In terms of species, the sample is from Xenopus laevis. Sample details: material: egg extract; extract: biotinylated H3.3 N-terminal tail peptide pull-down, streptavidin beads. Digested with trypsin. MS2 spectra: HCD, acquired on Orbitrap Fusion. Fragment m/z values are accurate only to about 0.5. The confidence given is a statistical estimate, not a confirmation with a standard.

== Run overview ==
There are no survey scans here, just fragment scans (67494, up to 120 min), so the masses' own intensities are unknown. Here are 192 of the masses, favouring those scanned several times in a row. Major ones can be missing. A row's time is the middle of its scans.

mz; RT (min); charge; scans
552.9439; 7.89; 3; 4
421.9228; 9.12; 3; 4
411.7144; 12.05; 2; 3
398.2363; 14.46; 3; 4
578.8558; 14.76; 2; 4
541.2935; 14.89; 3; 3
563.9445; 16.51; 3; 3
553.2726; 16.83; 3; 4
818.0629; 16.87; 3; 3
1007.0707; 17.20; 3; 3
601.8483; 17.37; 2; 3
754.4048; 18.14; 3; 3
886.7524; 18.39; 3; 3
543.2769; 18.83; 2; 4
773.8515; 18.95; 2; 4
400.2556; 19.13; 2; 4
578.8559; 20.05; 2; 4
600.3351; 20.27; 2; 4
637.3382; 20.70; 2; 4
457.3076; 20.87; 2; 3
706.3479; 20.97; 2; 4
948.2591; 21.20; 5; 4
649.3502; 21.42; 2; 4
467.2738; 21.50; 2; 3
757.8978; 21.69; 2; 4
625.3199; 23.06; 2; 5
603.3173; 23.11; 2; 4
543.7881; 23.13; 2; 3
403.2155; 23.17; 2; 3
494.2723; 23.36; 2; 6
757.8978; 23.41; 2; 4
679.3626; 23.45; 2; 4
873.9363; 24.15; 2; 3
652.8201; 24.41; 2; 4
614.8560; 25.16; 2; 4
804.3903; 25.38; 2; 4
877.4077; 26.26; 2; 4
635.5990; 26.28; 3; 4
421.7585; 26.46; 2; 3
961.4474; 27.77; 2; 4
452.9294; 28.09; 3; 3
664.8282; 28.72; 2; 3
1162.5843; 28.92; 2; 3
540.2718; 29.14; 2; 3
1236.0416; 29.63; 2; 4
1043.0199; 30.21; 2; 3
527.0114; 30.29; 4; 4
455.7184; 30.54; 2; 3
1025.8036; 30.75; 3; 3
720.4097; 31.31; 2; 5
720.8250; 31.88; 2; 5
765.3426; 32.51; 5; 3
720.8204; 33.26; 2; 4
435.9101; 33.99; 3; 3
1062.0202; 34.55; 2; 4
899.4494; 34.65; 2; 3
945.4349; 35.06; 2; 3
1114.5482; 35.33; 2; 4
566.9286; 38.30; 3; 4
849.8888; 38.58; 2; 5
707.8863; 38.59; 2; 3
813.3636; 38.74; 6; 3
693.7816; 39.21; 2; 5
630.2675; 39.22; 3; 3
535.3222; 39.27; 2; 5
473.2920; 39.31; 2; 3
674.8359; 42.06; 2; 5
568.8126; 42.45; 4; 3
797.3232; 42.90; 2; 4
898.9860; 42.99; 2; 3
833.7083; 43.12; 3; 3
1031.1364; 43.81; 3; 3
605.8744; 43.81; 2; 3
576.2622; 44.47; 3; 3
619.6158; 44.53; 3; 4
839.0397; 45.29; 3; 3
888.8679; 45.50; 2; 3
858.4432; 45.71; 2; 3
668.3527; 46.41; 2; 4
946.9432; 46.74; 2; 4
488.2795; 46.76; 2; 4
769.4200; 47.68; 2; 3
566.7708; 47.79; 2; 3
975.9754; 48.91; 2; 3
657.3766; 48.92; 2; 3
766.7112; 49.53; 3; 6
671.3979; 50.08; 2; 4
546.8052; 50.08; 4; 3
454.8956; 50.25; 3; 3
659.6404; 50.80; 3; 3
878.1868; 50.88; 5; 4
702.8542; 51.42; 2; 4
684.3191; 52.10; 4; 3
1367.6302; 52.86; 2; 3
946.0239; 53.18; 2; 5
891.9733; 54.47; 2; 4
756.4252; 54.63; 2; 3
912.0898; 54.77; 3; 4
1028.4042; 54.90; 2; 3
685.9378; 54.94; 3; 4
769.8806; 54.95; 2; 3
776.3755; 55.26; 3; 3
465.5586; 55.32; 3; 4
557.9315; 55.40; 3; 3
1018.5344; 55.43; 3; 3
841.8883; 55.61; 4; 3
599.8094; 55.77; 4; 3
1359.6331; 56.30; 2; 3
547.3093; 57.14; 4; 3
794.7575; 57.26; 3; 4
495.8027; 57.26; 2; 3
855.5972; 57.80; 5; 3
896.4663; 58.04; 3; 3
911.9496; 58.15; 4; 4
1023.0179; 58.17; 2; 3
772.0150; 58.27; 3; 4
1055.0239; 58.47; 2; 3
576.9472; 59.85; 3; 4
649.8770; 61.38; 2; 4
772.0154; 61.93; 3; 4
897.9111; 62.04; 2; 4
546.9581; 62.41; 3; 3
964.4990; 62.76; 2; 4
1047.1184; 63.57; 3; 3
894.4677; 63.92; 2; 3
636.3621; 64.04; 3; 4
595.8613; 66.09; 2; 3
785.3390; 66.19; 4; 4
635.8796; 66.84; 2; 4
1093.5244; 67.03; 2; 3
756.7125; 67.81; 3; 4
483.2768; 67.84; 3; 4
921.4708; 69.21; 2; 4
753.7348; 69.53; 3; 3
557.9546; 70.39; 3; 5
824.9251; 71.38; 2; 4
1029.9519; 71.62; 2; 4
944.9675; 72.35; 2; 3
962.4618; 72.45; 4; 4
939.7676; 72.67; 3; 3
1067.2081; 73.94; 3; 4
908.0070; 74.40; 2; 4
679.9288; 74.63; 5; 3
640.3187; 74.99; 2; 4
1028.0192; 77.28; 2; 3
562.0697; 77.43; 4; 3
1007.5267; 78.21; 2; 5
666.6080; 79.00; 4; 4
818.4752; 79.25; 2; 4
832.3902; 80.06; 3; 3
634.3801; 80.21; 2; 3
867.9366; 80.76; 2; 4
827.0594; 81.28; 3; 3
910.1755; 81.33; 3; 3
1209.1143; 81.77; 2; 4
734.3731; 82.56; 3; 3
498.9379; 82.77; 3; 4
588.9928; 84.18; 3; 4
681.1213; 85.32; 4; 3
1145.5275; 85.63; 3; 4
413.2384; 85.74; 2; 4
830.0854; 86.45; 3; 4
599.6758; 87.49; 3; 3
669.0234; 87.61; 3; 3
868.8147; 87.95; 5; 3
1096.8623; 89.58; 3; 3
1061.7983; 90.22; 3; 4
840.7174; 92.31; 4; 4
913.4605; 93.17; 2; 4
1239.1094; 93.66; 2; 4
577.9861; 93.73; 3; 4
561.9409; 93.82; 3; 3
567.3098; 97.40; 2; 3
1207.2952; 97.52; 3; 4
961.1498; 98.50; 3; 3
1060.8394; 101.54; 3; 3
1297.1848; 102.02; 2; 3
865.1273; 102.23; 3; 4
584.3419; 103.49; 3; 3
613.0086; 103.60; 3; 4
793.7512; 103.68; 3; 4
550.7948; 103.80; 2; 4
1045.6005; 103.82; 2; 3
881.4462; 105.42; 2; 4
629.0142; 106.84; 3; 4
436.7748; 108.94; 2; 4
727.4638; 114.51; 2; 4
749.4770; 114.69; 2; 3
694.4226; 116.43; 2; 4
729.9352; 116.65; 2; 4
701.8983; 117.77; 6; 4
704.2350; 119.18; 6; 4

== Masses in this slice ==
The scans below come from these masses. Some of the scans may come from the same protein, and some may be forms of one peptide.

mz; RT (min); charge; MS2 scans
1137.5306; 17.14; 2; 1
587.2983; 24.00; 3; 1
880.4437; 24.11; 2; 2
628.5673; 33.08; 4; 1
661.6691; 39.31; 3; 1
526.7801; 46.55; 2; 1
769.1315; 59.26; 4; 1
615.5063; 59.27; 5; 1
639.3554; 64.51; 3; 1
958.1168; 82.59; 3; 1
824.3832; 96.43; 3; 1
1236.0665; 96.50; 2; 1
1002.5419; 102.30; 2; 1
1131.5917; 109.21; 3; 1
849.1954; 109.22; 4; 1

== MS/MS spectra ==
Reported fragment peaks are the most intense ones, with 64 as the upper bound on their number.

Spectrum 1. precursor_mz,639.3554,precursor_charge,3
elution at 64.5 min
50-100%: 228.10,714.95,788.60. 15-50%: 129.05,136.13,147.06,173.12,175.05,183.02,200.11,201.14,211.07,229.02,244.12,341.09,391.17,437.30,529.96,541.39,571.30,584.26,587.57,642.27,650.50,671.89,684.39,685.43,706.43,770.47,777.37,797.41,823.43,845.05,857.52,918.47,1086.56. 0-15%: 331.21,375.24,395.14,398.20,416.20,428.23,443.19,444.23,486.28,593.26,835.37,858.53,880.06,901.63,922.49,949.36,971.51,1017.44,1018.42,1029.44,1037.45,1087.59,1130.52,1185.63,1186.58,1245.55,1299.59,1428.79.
Labelled peaks: 147.06 (y1 +K), 331.21 (y3 +AL), 541.39 (y5 +PI), 770.47 (y7 +KT), 857.52 (y8 +S), 971.51 (y9 +N), 486.28 (y9++), 1086.56 (y10 +D), 1185.63 (y11 +V), 593.26 (y11++), 1299.59 (y12 +N), 650.50 (y12++), 1428.79 (y13 +E), 714.95 (y13++), 788.60 (y14++ +F), 845.05 (y15++ +I), 228.10 (b2 +LN), 341.09 (b3 +I), 129.05 (y1-H2O), 584.26 (y11-H2O++), 211.07 (b2-NH3), 200.11 (a2), 858.53 (y8 M+1), 1087.59 (y10 M+1)
Call: LNIFENVDNSKTPIALK [confident, 99%]
Protein: G2 and S-phase expressed 1 L homeolog (gtse1.L, Q566H8)

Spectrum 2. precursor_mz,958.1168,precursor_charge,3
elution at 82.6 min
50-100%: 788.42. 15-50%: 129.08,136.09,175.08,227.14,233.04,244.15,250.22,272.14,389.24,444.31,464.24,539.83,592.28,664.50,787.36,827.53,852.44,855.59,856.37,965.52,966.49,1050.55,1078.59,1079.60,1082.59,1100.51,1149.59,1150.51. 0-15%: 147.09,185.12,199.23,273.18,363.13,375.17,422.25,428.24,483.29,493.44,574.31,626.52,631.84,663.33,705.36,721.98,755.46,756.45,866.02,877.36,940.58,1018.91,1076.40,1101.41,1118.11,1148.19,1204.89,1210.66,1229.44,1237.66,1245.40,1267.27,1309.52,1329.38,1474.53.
Labelled peaks: 147.09 (y1 +K), 250.22 (y2 +C), 363.13 (y3 +I), 464.24 (y4 +T), 592.28 (y5 +Q), 755.46 (y6 +Y), 1100.51 (y9 +SEE), 1229.44 (y10 +E), 428.24 (b4), 705.36 (b7 +YGG), 852.44 (b8 +F), 965.52 (b9 +L), 483.29 (b9++), 1078.59 (b10 +L), 539.83 (b10++), 1149.59 (b11 +A), 233.04 (y2-NH3), 129.08 (a1 or y1-H2O), 574.31 (b5-NH3 or y5-H2O), 1050.55 (b19-H2O++ or a10), 136.09 (Y immonium), 966.49 (b9 M+1), 1101.41 (y9 M+1), 1150.51 (b11 M+1)
Call: RTGIYGGFLLASYDEESEEYQTICK [confident, 99%]
Protein: DNA ligase 1 (lig1, P51892)

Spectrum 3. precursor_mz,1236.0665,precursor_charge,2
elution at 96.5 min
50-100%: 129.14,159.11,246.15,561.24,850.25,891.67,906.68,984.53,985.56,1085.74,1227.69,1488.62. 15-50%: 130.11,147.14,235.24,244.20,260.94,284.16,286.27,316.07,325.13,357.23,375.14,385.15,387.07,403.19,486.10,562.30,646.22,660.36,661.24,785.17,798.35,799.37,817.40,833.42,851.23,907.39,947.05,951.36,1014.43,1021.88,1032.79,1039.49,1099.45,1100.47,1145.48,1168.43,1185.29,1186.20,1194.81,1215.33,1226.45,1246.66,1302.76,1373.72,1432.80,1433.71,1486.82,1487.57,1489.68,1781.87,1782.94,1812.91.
Labelled peaks: 147.14 (y1 +K), 246.15 (y2 +V), 375.14 (y3 +E), 660.36 (y5 +VW), 984.53 (y8 +PVQ), 1099.45 (y9 +D), 1246.66 (y10 +F), 1432.80 (y11 +W), 1781.87 (y14 +PDH), 891.67 (y14++), 1085.74 (y18++), 1039.49 (b9), 1487.57 (b12 +WFD), 129.14 (y1-H2O), 357.23 (y3-H2O), 284.16 (b2-H2O), 561.24 (y4 or b5), 661.24 (y5 M+1), 985.56 (y8 M+1), 1782.94 (y14 M+1)
Call: WDSATEPDHWFDPVQVWEVK [confident, 99%]
Protein: DNA ligase 1 (lig1, P51892)

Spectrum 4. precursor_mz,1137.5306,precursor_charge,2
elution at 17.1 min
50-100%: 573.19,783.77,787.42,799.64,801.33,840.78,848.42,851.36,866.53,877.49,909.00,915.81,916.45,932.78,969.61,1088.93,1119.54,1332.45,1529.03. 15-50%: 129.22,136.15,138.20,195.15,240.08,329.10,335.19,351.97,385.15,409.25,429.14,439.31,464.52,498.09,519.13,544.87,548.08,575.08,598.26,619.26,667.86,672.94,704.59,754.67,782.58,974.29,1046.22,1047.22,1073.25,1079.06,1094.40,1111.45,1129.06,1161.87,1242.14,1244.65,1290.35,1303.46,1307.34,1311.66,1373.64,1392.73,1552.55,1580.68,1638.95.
Labelled peaks: 329.10 (y2 +FY), 573.19 (y4 +ED), 385.15 (b3 +KQQ), 969.61 (b8), 1244.65 (b11 +SST), 1373.64 (b12 +E), 240.08 (b2-NH3), 851.36 (b7-NH3 or b15++), 136.15 (Y immonium)
Call: KQQQIQNTSSTEKAEEDFY [confident, 98%]
Protein: DNA ligase 1 (lig1, P51892)

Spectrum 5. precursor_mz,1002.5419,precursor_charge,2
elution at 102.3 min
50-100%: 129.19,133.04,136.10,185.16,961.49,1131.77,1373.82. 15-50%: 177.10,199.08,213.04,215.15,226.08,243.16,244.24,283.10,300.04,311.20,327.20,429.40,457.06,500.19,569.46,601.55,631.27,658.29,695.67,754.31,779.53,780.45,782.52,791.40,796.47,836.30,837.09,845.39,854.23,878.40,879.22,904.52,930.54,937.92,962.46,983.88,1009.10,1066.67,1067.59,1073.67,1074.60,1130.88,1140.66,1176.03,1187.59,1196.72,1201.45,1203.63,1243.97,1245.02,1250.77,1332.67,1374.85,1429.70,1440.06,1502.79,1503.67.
Labelled peaks: 791.40 (y7), 904.52 (y8 +I), 961.49 (y9 +G), 1074.60 (y10 +L), 1203.63 (y11 +E), 1373.82 (y13 +GL), 1502.79 (y14 +E), 631.27 (b6), 930.54 (b9 +GLE), 311.20 (a4), 136.10 (Y immonium), 962.46 (y9 M+1), 1374.85 (y13 M+1), 1503.67 (y14 M+1)
Call: LGPAYEGLELGIGETILMK [fairly confident, 90%]
Protein: DNA ligase 1 (lig1, P51892)

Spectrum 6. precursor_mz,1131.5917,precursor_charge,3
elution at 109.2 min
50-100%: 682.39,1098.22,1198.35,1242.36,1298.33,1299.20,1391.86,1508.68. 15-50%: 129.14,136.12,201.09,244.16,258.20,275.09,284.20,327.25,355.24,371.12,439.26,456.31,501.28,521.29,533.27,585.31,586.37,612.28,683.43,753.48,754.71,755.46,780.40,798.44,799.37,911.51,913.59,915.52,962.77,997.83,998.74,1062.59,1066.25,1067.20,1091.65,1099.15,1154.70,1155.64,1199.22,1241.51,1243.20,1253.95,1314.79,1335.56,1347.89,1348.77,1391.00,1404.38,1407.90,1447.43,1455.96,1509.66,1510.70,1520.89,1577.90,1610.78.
Labelled peaks: 275.09 (y3 +AGK), 521.29 (y5 +MD), 915.52 (y9), 1314.79 (y13), 1508.68 (y15 +PP), 913.59 (y18++ +CLT), 962.77 (y19++ +V), 1062.59 (y21++ +QA), 1098.22 (y22++ +A), 1154.70 (y23++ +I), 1198.35 (y24++ +S), 1241.51 (y25++ +S), 1298.33 (y26++ +L), 1347.89 (y27++ +V), 1391.00 (y28++ +S), 284.20 (b3 +IGL), 355.24 (b4 +A), 612.28 (b6 +EQ), 798.44 (b8 +SV), 911.51 (b9 +L), 129.14 (y1-H2O), 780.40 (b8-H2O), 327.25 (a4), 456.31 (a5 or b9++), 998.74 (y20++ or b10), 1509.66 (y15 M+1)
Call: IGLAEQSVLSSIAQAVCLTPPGRDAPPTVMDAGK [confident, 99%]
Protein: DNA ligase 1 (lig1, P51892)

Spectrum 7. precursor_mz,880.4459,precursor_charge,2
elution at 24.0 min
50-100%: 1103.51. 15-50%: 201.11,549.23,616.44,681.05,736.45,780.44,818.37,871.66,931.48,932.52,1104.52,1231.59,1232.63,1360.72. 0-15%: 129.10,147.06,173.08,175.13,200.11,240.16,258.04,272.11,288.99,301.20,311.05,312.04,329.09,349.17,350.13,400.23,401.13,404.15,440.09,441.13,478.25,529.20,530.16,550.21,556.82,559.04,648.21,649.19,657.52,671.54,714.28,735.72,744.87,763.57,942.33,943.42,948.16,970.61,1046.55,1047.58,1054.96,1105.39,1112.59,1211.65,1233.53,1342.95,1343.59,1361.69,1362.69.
Labelled peaks: 175.13 (y1 +R), 349.17 (y3 +SS), 478.25 (y4 +E), 549.23 (y5 +A), 648.21 (y6 +V), 818.37 (y8 +GL), 931.48 (y9 +L), 1046.55 (y10 +D), 1103.51 (y11 +G), 1231.59 (y12 +K), 616.44 (y12++), 1360.72 (y13 +E), 681.05 (y13++), 744.87 (y14++ +Q), 780.44 (y15++ +A), 201.11 (b2 +AE), 272.11 (b3 +A), 400.23 (b4 +Q), 529.20 (b5 +E), 714.28 (b7 +KG), 942.33 (b9 +DL), 1112.59 (b11 +GL), 556.82 (b11++), 1211.65 (b12 +V), 1343.59 (y13-NH3), 173.08 (a2), 871.66 (prec-H2O++), 350.13 (y3 M+1), 550.21 (y5 M+1), 649.19 (y6 M+1), 932.52 (y9 M+1), 1047.58 (y10 M+1), 1104.52 (y11 M+1), 1232.63 (y12 M+1), 1361.69 (y13 M+1)
Call: AEAQEKGDLGLVAESSR [confident, 99%]
Protein: DNA ligase 1 (lig1, P51892)

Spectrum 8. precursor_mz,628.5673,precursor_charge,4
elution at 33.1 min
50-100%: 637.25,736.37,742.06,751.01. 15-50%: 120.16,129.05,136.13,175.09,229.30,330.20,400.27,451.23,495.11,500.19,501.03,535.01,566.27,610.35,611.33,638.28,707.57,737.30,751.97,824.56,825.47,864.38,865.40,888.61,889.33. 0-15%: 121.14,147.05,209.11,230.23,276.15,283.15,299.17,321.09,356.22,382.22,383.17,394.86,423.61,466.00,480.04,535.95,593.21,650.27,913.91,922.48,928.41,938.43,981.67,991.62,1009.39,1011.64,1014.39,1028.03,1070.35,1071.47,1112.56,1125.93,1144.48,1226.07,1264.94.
Labelled peaks: 175.09 (y1 +R), 451.23 (y3 +LY), 566.27 (y4 +D), 637.25 (y5 +A), 736.37 (y6 +V), 864.38 (y7 +Q), 1011.64 (y8 +F), 500.19 (b4), 400.27 (b10+++), 650.27 (b11++ +T), 707.57 (b12++ +N), 751.01 (b13++ +S), 501.03 (b13+++), 824.56 (b14++ +F), 888.61 (b15++ +Q), 938.43 (b16++ +V), 321.09 (y2-NH3), 1112.56 (y19-H2O++), 610.35 (b5-H2O), 742.06 (b13-H2O++ or y19-H2O+++), 120.16 (F immonium), 136.13 (Y immonium), 638.28 (y5 M+1), 737.30 (y6 M+1), 865.40 (y7 M+1)
Call: IRDDKKPEESTNSFQVADLYR [confident, 99%]
Protein: DNA ligase 1 (lig1, P51892)

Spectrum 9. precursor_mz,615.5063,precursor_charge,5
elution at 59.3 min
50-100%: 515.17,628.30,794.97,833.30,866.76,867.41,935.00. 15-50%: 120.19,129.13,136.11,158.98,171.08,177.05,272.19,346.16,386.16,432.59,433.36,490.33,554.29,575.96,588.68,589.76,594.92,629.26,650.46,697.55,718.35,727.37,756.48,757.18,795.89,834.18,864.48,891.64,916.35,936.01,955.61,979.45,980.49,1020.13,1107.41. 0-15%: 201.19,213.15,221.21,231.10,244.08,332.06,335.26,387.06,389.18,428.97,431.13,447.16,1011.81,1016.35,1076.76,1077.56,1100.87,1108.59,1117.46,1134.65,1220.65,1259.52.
Labelled peaks: 272.19 (y2 +PR), 386.16 (y3 +N), 515.17 (y4 +E), 628.30 (y5 +I), 727.37 (y6 +V), 864.48 (y7 +H), 979.45 (y8 +D), 490.33 (y8++), 1107.41 (y9 +K), 554.29 (y9++), 1220.65 (y10 +L), 891.64 (y14++), 594.92 (y14+++), 955.61 (y15++ +K), 1020.13 (y16++ +E), 1076.76 (y17++ +L), 718.35 (y17+++), 756.48 (y18+++ +D), 794.97 (y19+++ +D), 833.30 (y20+++ +D), 866.76 (y21+++ +T), 171.08 (b2 +IG), 244.08 (a3), 935.00 (y23+++ or b24+++), 120.19 (F immonium), 136.11 (Y immonium), 629.26 (y5 M+1), 980.49 (y8 M+1), 1108.59 (y9 M+1)
Call: IGTGFTDDDLEKHYNFLKDHVIENPR [confident, 99%]
Protein: DNA ligase 1 (lig1, P51892)

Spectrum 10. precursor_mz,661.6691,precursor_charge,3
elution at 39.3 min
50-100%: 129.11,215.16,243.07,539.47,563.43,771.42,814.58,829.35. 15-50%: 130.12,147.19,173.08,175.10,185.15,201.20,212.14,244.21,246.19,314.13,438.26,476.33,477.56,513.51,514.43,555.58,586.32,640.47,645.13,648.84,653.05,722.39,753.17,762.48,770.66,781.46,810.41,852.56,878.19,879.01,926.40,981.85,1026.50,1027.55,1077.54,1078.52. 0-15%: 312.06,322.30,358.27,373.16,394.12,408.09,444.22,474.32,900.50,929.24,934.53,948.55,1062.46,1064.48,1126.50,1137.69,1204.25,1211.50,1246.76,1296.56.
Labelled peaks: 147.19 (y1 +K), 246.19 (y2 +V), 474.32 (y4 +LD), 929.24 (y8), 1026.50 (y9 +P), 722.39 (y13++), 770.66 (y14++ +P), 814.58 (y15++ +S), 243.07 (b2 +LE), 640.47 (b12++), 129.11 (y1-H2O), 215.16 (a2), 1027.55 (y9 M+1)
Call: LEISPSESNPPKDDLDVK [confident, 99%]
Protein: a variant or close relative of DNA ligase 1 (lig1, P51892)

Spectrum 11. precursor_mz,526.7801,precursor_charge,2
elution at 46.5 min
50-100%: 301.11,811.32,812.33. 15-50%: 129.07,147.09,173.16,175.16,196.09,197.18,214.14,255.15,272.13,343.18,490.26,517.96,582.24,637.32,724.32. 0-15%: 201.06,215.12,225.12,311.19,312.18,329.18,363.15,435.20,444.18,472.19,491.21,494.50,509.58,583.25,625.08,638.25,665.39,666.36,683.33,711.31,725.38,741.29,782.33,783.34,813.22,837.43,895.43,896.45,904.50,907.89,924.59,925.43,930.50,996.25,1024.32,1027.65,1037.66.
Labelled peaks: 175.16 (y1 +R), 272.13 (y2 +P), 343.18 (y3 +A), 490.26 (y4 +F), 637.32 (y5 +F), 724.32 (y6 +S), 363.15 (y6++), 811.32 (y7 +S), 924.59 (y8 +I), 329.18 (b3 +QIS), 255.15 (y2-NH3), 225.12 (b2-NH3), 311.19 (b3-H2O), 214.14 (a2), 301.11 (a3), 517.96 (prec-H2O++), 491.21 (y4 M+1), 638.25 (y5 M+1), 725.38 (y6 M+1), 812.33 (y7 M+1)
Call: QISSFFAPR [confident, 99%]
Protein: DNA ligase 1 (lig1, P51892)

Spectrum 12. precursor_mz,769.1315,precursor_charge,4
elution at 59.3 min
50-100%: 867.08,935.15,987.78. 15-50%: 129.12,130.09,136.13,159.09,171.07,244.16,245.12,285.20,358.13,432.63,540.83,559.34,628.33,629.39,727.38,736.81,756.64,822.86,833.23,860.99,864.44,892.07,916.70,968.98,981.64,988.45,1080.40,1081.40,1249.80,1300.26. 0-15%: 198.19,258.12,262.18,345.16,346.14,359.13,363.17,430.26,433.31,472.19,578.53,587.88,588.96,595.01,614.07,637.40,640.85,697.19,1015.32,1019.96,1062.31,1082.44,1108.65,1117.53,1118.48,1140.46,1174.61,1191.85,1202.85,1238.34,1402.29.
The same neutral mass as scan 9, at another charge and at about the same time. Recurring here: that scan's b2, y5, y6, y7, y16++, y18+++, y20+++ and y21+++.
Labelled peaks: 258.12 (y4++), 628.33 (y5 +I), 727.38 (y6 +V), 864.44 (y7 +H), 822.86 (y13++), 1019.96 (y16++ +EKH), 756.64 (y18+++ +DL), 1191.85 (y19++ +D), 833.23 (y20+++ +D), 867.08 (y21+++ +T), 987.78 (y25+++), 171.07 (b2 +IG), 559.34 (b6-H2O), 244.16 (a3), 935.15 (y23+++ or b24+++), 136.13 (Y immonium), 629.39 (y5 M+1)
Call: IGTGFTDDDLEKHYNFLKDHVIENPR [confident, 99%]
Protein: DNA ligase 1 (lig1, P51892)

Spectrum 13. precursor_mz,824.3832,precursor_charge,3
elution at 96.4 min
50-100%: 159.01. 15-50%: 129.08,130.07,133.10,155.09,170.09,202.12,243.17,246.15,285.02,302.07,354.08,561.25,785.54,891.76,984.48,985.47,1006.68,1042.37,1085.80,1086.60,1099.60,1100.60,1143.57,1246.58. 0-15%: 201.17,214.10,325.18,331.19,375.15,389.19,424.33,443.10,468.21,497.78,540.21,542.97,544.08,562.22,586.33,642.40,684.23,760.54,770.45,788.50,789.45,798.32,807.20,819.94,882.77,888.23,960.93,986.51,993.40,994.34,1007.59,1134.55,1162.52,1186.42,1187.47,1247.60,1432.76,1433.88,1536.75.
The same neutral mass as scan 3, at another charge and at about the same time. Shared peaks include that scan's y2, y3, y8, y9, y10, y11, y14++ and y18++.
Labelled peaks: 246.15 (y2 +VK), 375.15 (y3 +E), 561.25 (y4 +W), 788.50 (y6 +QV), 984.48 (y8 +PV), 1099.60 (y9 +D), 1246.58 (y10 +F), 1432.76 (y11 +W), 785.54 (y12++ +H), 891.76 (y14++ +PD), 1006.68 (y16++ +TE), 1042.37 (y17++ +A), 1085.80 (y18++ +S), 302.07 (b2 +WD), 389.19 (b3 +S), 129.08 (y1-H2O), 130.07 (y1-NH3), 642.40 (y5-H2O), 770.45 (y6-H2O), 159.01 (W immonium), 562.22 (y4 M+1), 985.47 (y8 M+1), 1247.60 (y10 M+1), 1433.88 (y11 M+1)
Call: WDSATEPDHWFDPVQVWEVK [confident, 99%]
Protein: DNA ligase 1 (lig1, P51892)

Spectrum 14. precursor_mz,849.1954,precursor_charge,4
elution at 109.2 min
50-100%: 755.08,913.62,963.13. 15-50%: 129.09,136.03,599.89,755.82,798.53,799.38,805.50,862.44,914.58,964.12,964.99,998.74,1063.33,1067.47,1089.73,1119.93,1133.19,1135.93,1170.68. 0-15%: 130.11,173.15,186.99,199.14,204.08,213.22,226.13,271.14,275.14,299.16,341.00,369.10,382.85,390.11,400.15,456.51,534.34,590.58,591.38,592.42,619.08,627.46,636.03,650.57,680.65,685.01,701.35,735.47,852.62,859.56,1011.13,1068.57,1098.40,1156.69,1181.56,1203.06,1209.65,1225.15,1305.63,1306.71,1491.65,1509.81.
Labelled peaks: 204.08 (y2 +GK), 275.14 (y3 +A), 390.11 (y4 +D), 755.08 (y15++), 805.50 (y16++ +T), 862.44 (y17++ +L), 913.62 (y18++ +C), 963.13 (y19++ +V), 998.74 (y20++ +A), 1098.40 (y22++ +AQ), 798.53 (b8), 129.09 (y1-H2O), 1491.65 (y15-NH3), 1181.56 (b12-NH3), 1170.68 (a12)
Call: IGLAEQSVLSSIAQAVCLTPPGRDAPPTVMDAGK at M+1 [leaning, 80%]; or IGLAEQ(deam)SVLSSIAQAVCLTPPGRDAPPTVMDAGK [doubtful, 5%]
The extra dalton could be deamidation or an isotope peak.
Protein: DNA ligase 1 (lig1, P51892)

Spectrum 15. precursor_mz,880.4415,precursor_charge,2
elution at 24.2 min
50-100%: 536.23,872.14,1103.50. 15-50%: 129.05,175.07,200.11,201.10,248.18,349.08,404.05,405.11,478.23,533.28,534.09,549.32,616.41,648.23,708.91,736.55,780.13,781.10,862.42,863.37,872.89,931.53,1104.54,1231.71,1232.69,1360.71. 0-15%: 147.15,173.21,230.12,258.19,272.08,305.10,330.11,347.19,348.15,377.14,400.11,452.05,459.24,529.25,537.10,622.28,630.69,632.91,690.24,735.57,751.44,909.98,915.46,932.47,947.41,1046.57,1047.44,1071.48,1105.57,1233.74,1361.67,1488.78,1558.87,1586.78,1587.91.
Same precursor as scan 7 and at about the same time. Shared peaks include scan 7's y5, y6, y9, y10, y11, y12, y12++ and y13.
Labelled peaks: 175.07 (y1 +R), 349.08 (y3 +SS), 478.23 (y4 +E), 549.32 (y5 +A), 648.23 (y6 +V), 931.53 (y9 +LGL), 1046.57 (y10 +D), 1103.50 (y11 +G), 1231.71 (y12 +K), 616.41 (y12++), 1360.71 (y13 +E), 1488.78 (y14 +Q), 201.10 (b2 +AE), 272.08 (b3 +A), 400.11 (b4 +Q), 529.25 (b5 +E), 173.21 (a2), 932.47 (y9 M+1), 1104.54 (y11 M+1), 1232.69 (y12 M+1), 1361.67 (y13 M+1)
Call: AEAQEKGDLGLVAESSR [confident, 99%]
Protein: DNA ligase 1 (lig1, P51892)

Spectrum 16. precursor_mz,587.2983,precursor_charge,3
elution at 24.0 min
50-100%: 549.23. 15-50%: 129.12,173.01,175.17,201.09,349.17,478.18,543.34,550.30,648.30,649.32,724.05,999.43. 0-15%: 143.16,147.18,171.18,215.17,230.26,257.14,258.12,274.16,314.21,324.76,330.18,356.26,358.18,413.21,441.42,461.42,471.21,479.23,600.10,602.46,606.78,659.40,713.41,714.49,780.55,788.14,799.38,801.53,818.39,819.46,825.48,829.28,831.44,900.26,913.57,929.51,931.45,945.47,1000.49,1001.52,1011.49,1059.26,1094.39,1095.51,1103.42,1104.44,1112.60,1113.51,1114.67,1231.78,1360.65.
Same neutral mass as scan 7, in a different charge state and at about the same time. Recurring here: that scan's y5, y6, y8, y9, y11, y12, y13 and y15++.
Labelled peaks: 175.17 (y1 +R), 349.17 (y3 +SS), 478.18 (y4 +E), 549.23 (y5 +A), 648.30 (y6 +V), 324.76 (y6++), 818.39 (y8 +GL), 931.45 (y9 +L), 1103.42 (y11 +GD), 1231.78 (y12 +K), 1360.65 (y13 +E), 780.55 (y15++ +AQ), 201.09 (b2 +AE), 829.28 (b8), 999.43 (b10 +LG), 1112.60 (b11 +L), 913.57 (y9-H2O), 543.34 (y11-H2O++), 1095.51 (b11-NH3), 173.01 (a2), 479.23 (y4 M+1), 550.30 (y5 M+1), 649.32 (y6 M+1), 819.46 (y8 M+1), 1000.49 (b10 M+1), 1113.51 (b11 M+1)
Call: AEAQEKGDLGLVAESSR [confident, 99%]
Protein: DNA ligase 1 (lig1, P51892)

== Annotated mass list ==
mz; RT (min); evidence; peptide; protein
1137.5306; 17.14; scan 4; KQQQIQNTSSTEKAEEDFY; lig1
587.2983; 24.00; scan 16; AEAQEKGDLGLVAESSR; lig1
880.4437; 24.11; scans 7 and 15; AEAQEKGDLGLVAESSR; lig1
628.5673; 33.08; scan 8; IRDDKKPEESTNSFQVADLYR; lig1
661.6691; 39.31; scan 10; LEISPSESNPPKDDLDVK; a variant or close relative of lig1
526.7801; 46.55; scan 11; QISSFFAPR; lig1
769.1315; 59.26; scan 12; IGTGFTDDDLEKHYNFLKDHVIENPR; lig1
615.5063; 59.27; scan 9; IGTGFTDDDLEKHYNFLKDHVIENPR; lig1
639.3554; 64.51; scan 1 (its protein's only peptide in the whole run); LNIFENVDNSKTPIALK; gtse1.L (rests on one peptide)
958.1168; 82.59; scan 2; RTGIYGGFLLASYDEESEEYQTICK; lig1
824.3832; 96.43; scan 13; WDSATEPDHWFDPVQVWEVK; lig1
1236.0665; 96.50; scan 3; WDSATEPDHWFDPVQVWEVK; lig1
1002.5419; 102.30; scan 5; LGPAYEGLELGIGETILMK; lig1
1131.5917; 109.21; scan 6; IGLAEQSVLSSIAQAVCLTPPGRDAPPTVMDAGK; lig1
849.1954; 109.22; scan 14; IGLAEQSVLSSIAQAVCLTPPGRDAPPTVMDAGK at M+1 (uncertain); lig1

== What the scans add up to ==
- Scans 2, 3, 4, 5, 6, 7, 8, 9, 10, 11, 12, 13, 14, 15 and 16: 10 peptides of DNA ligase 1 (lig1, P51892) or of its close relatives.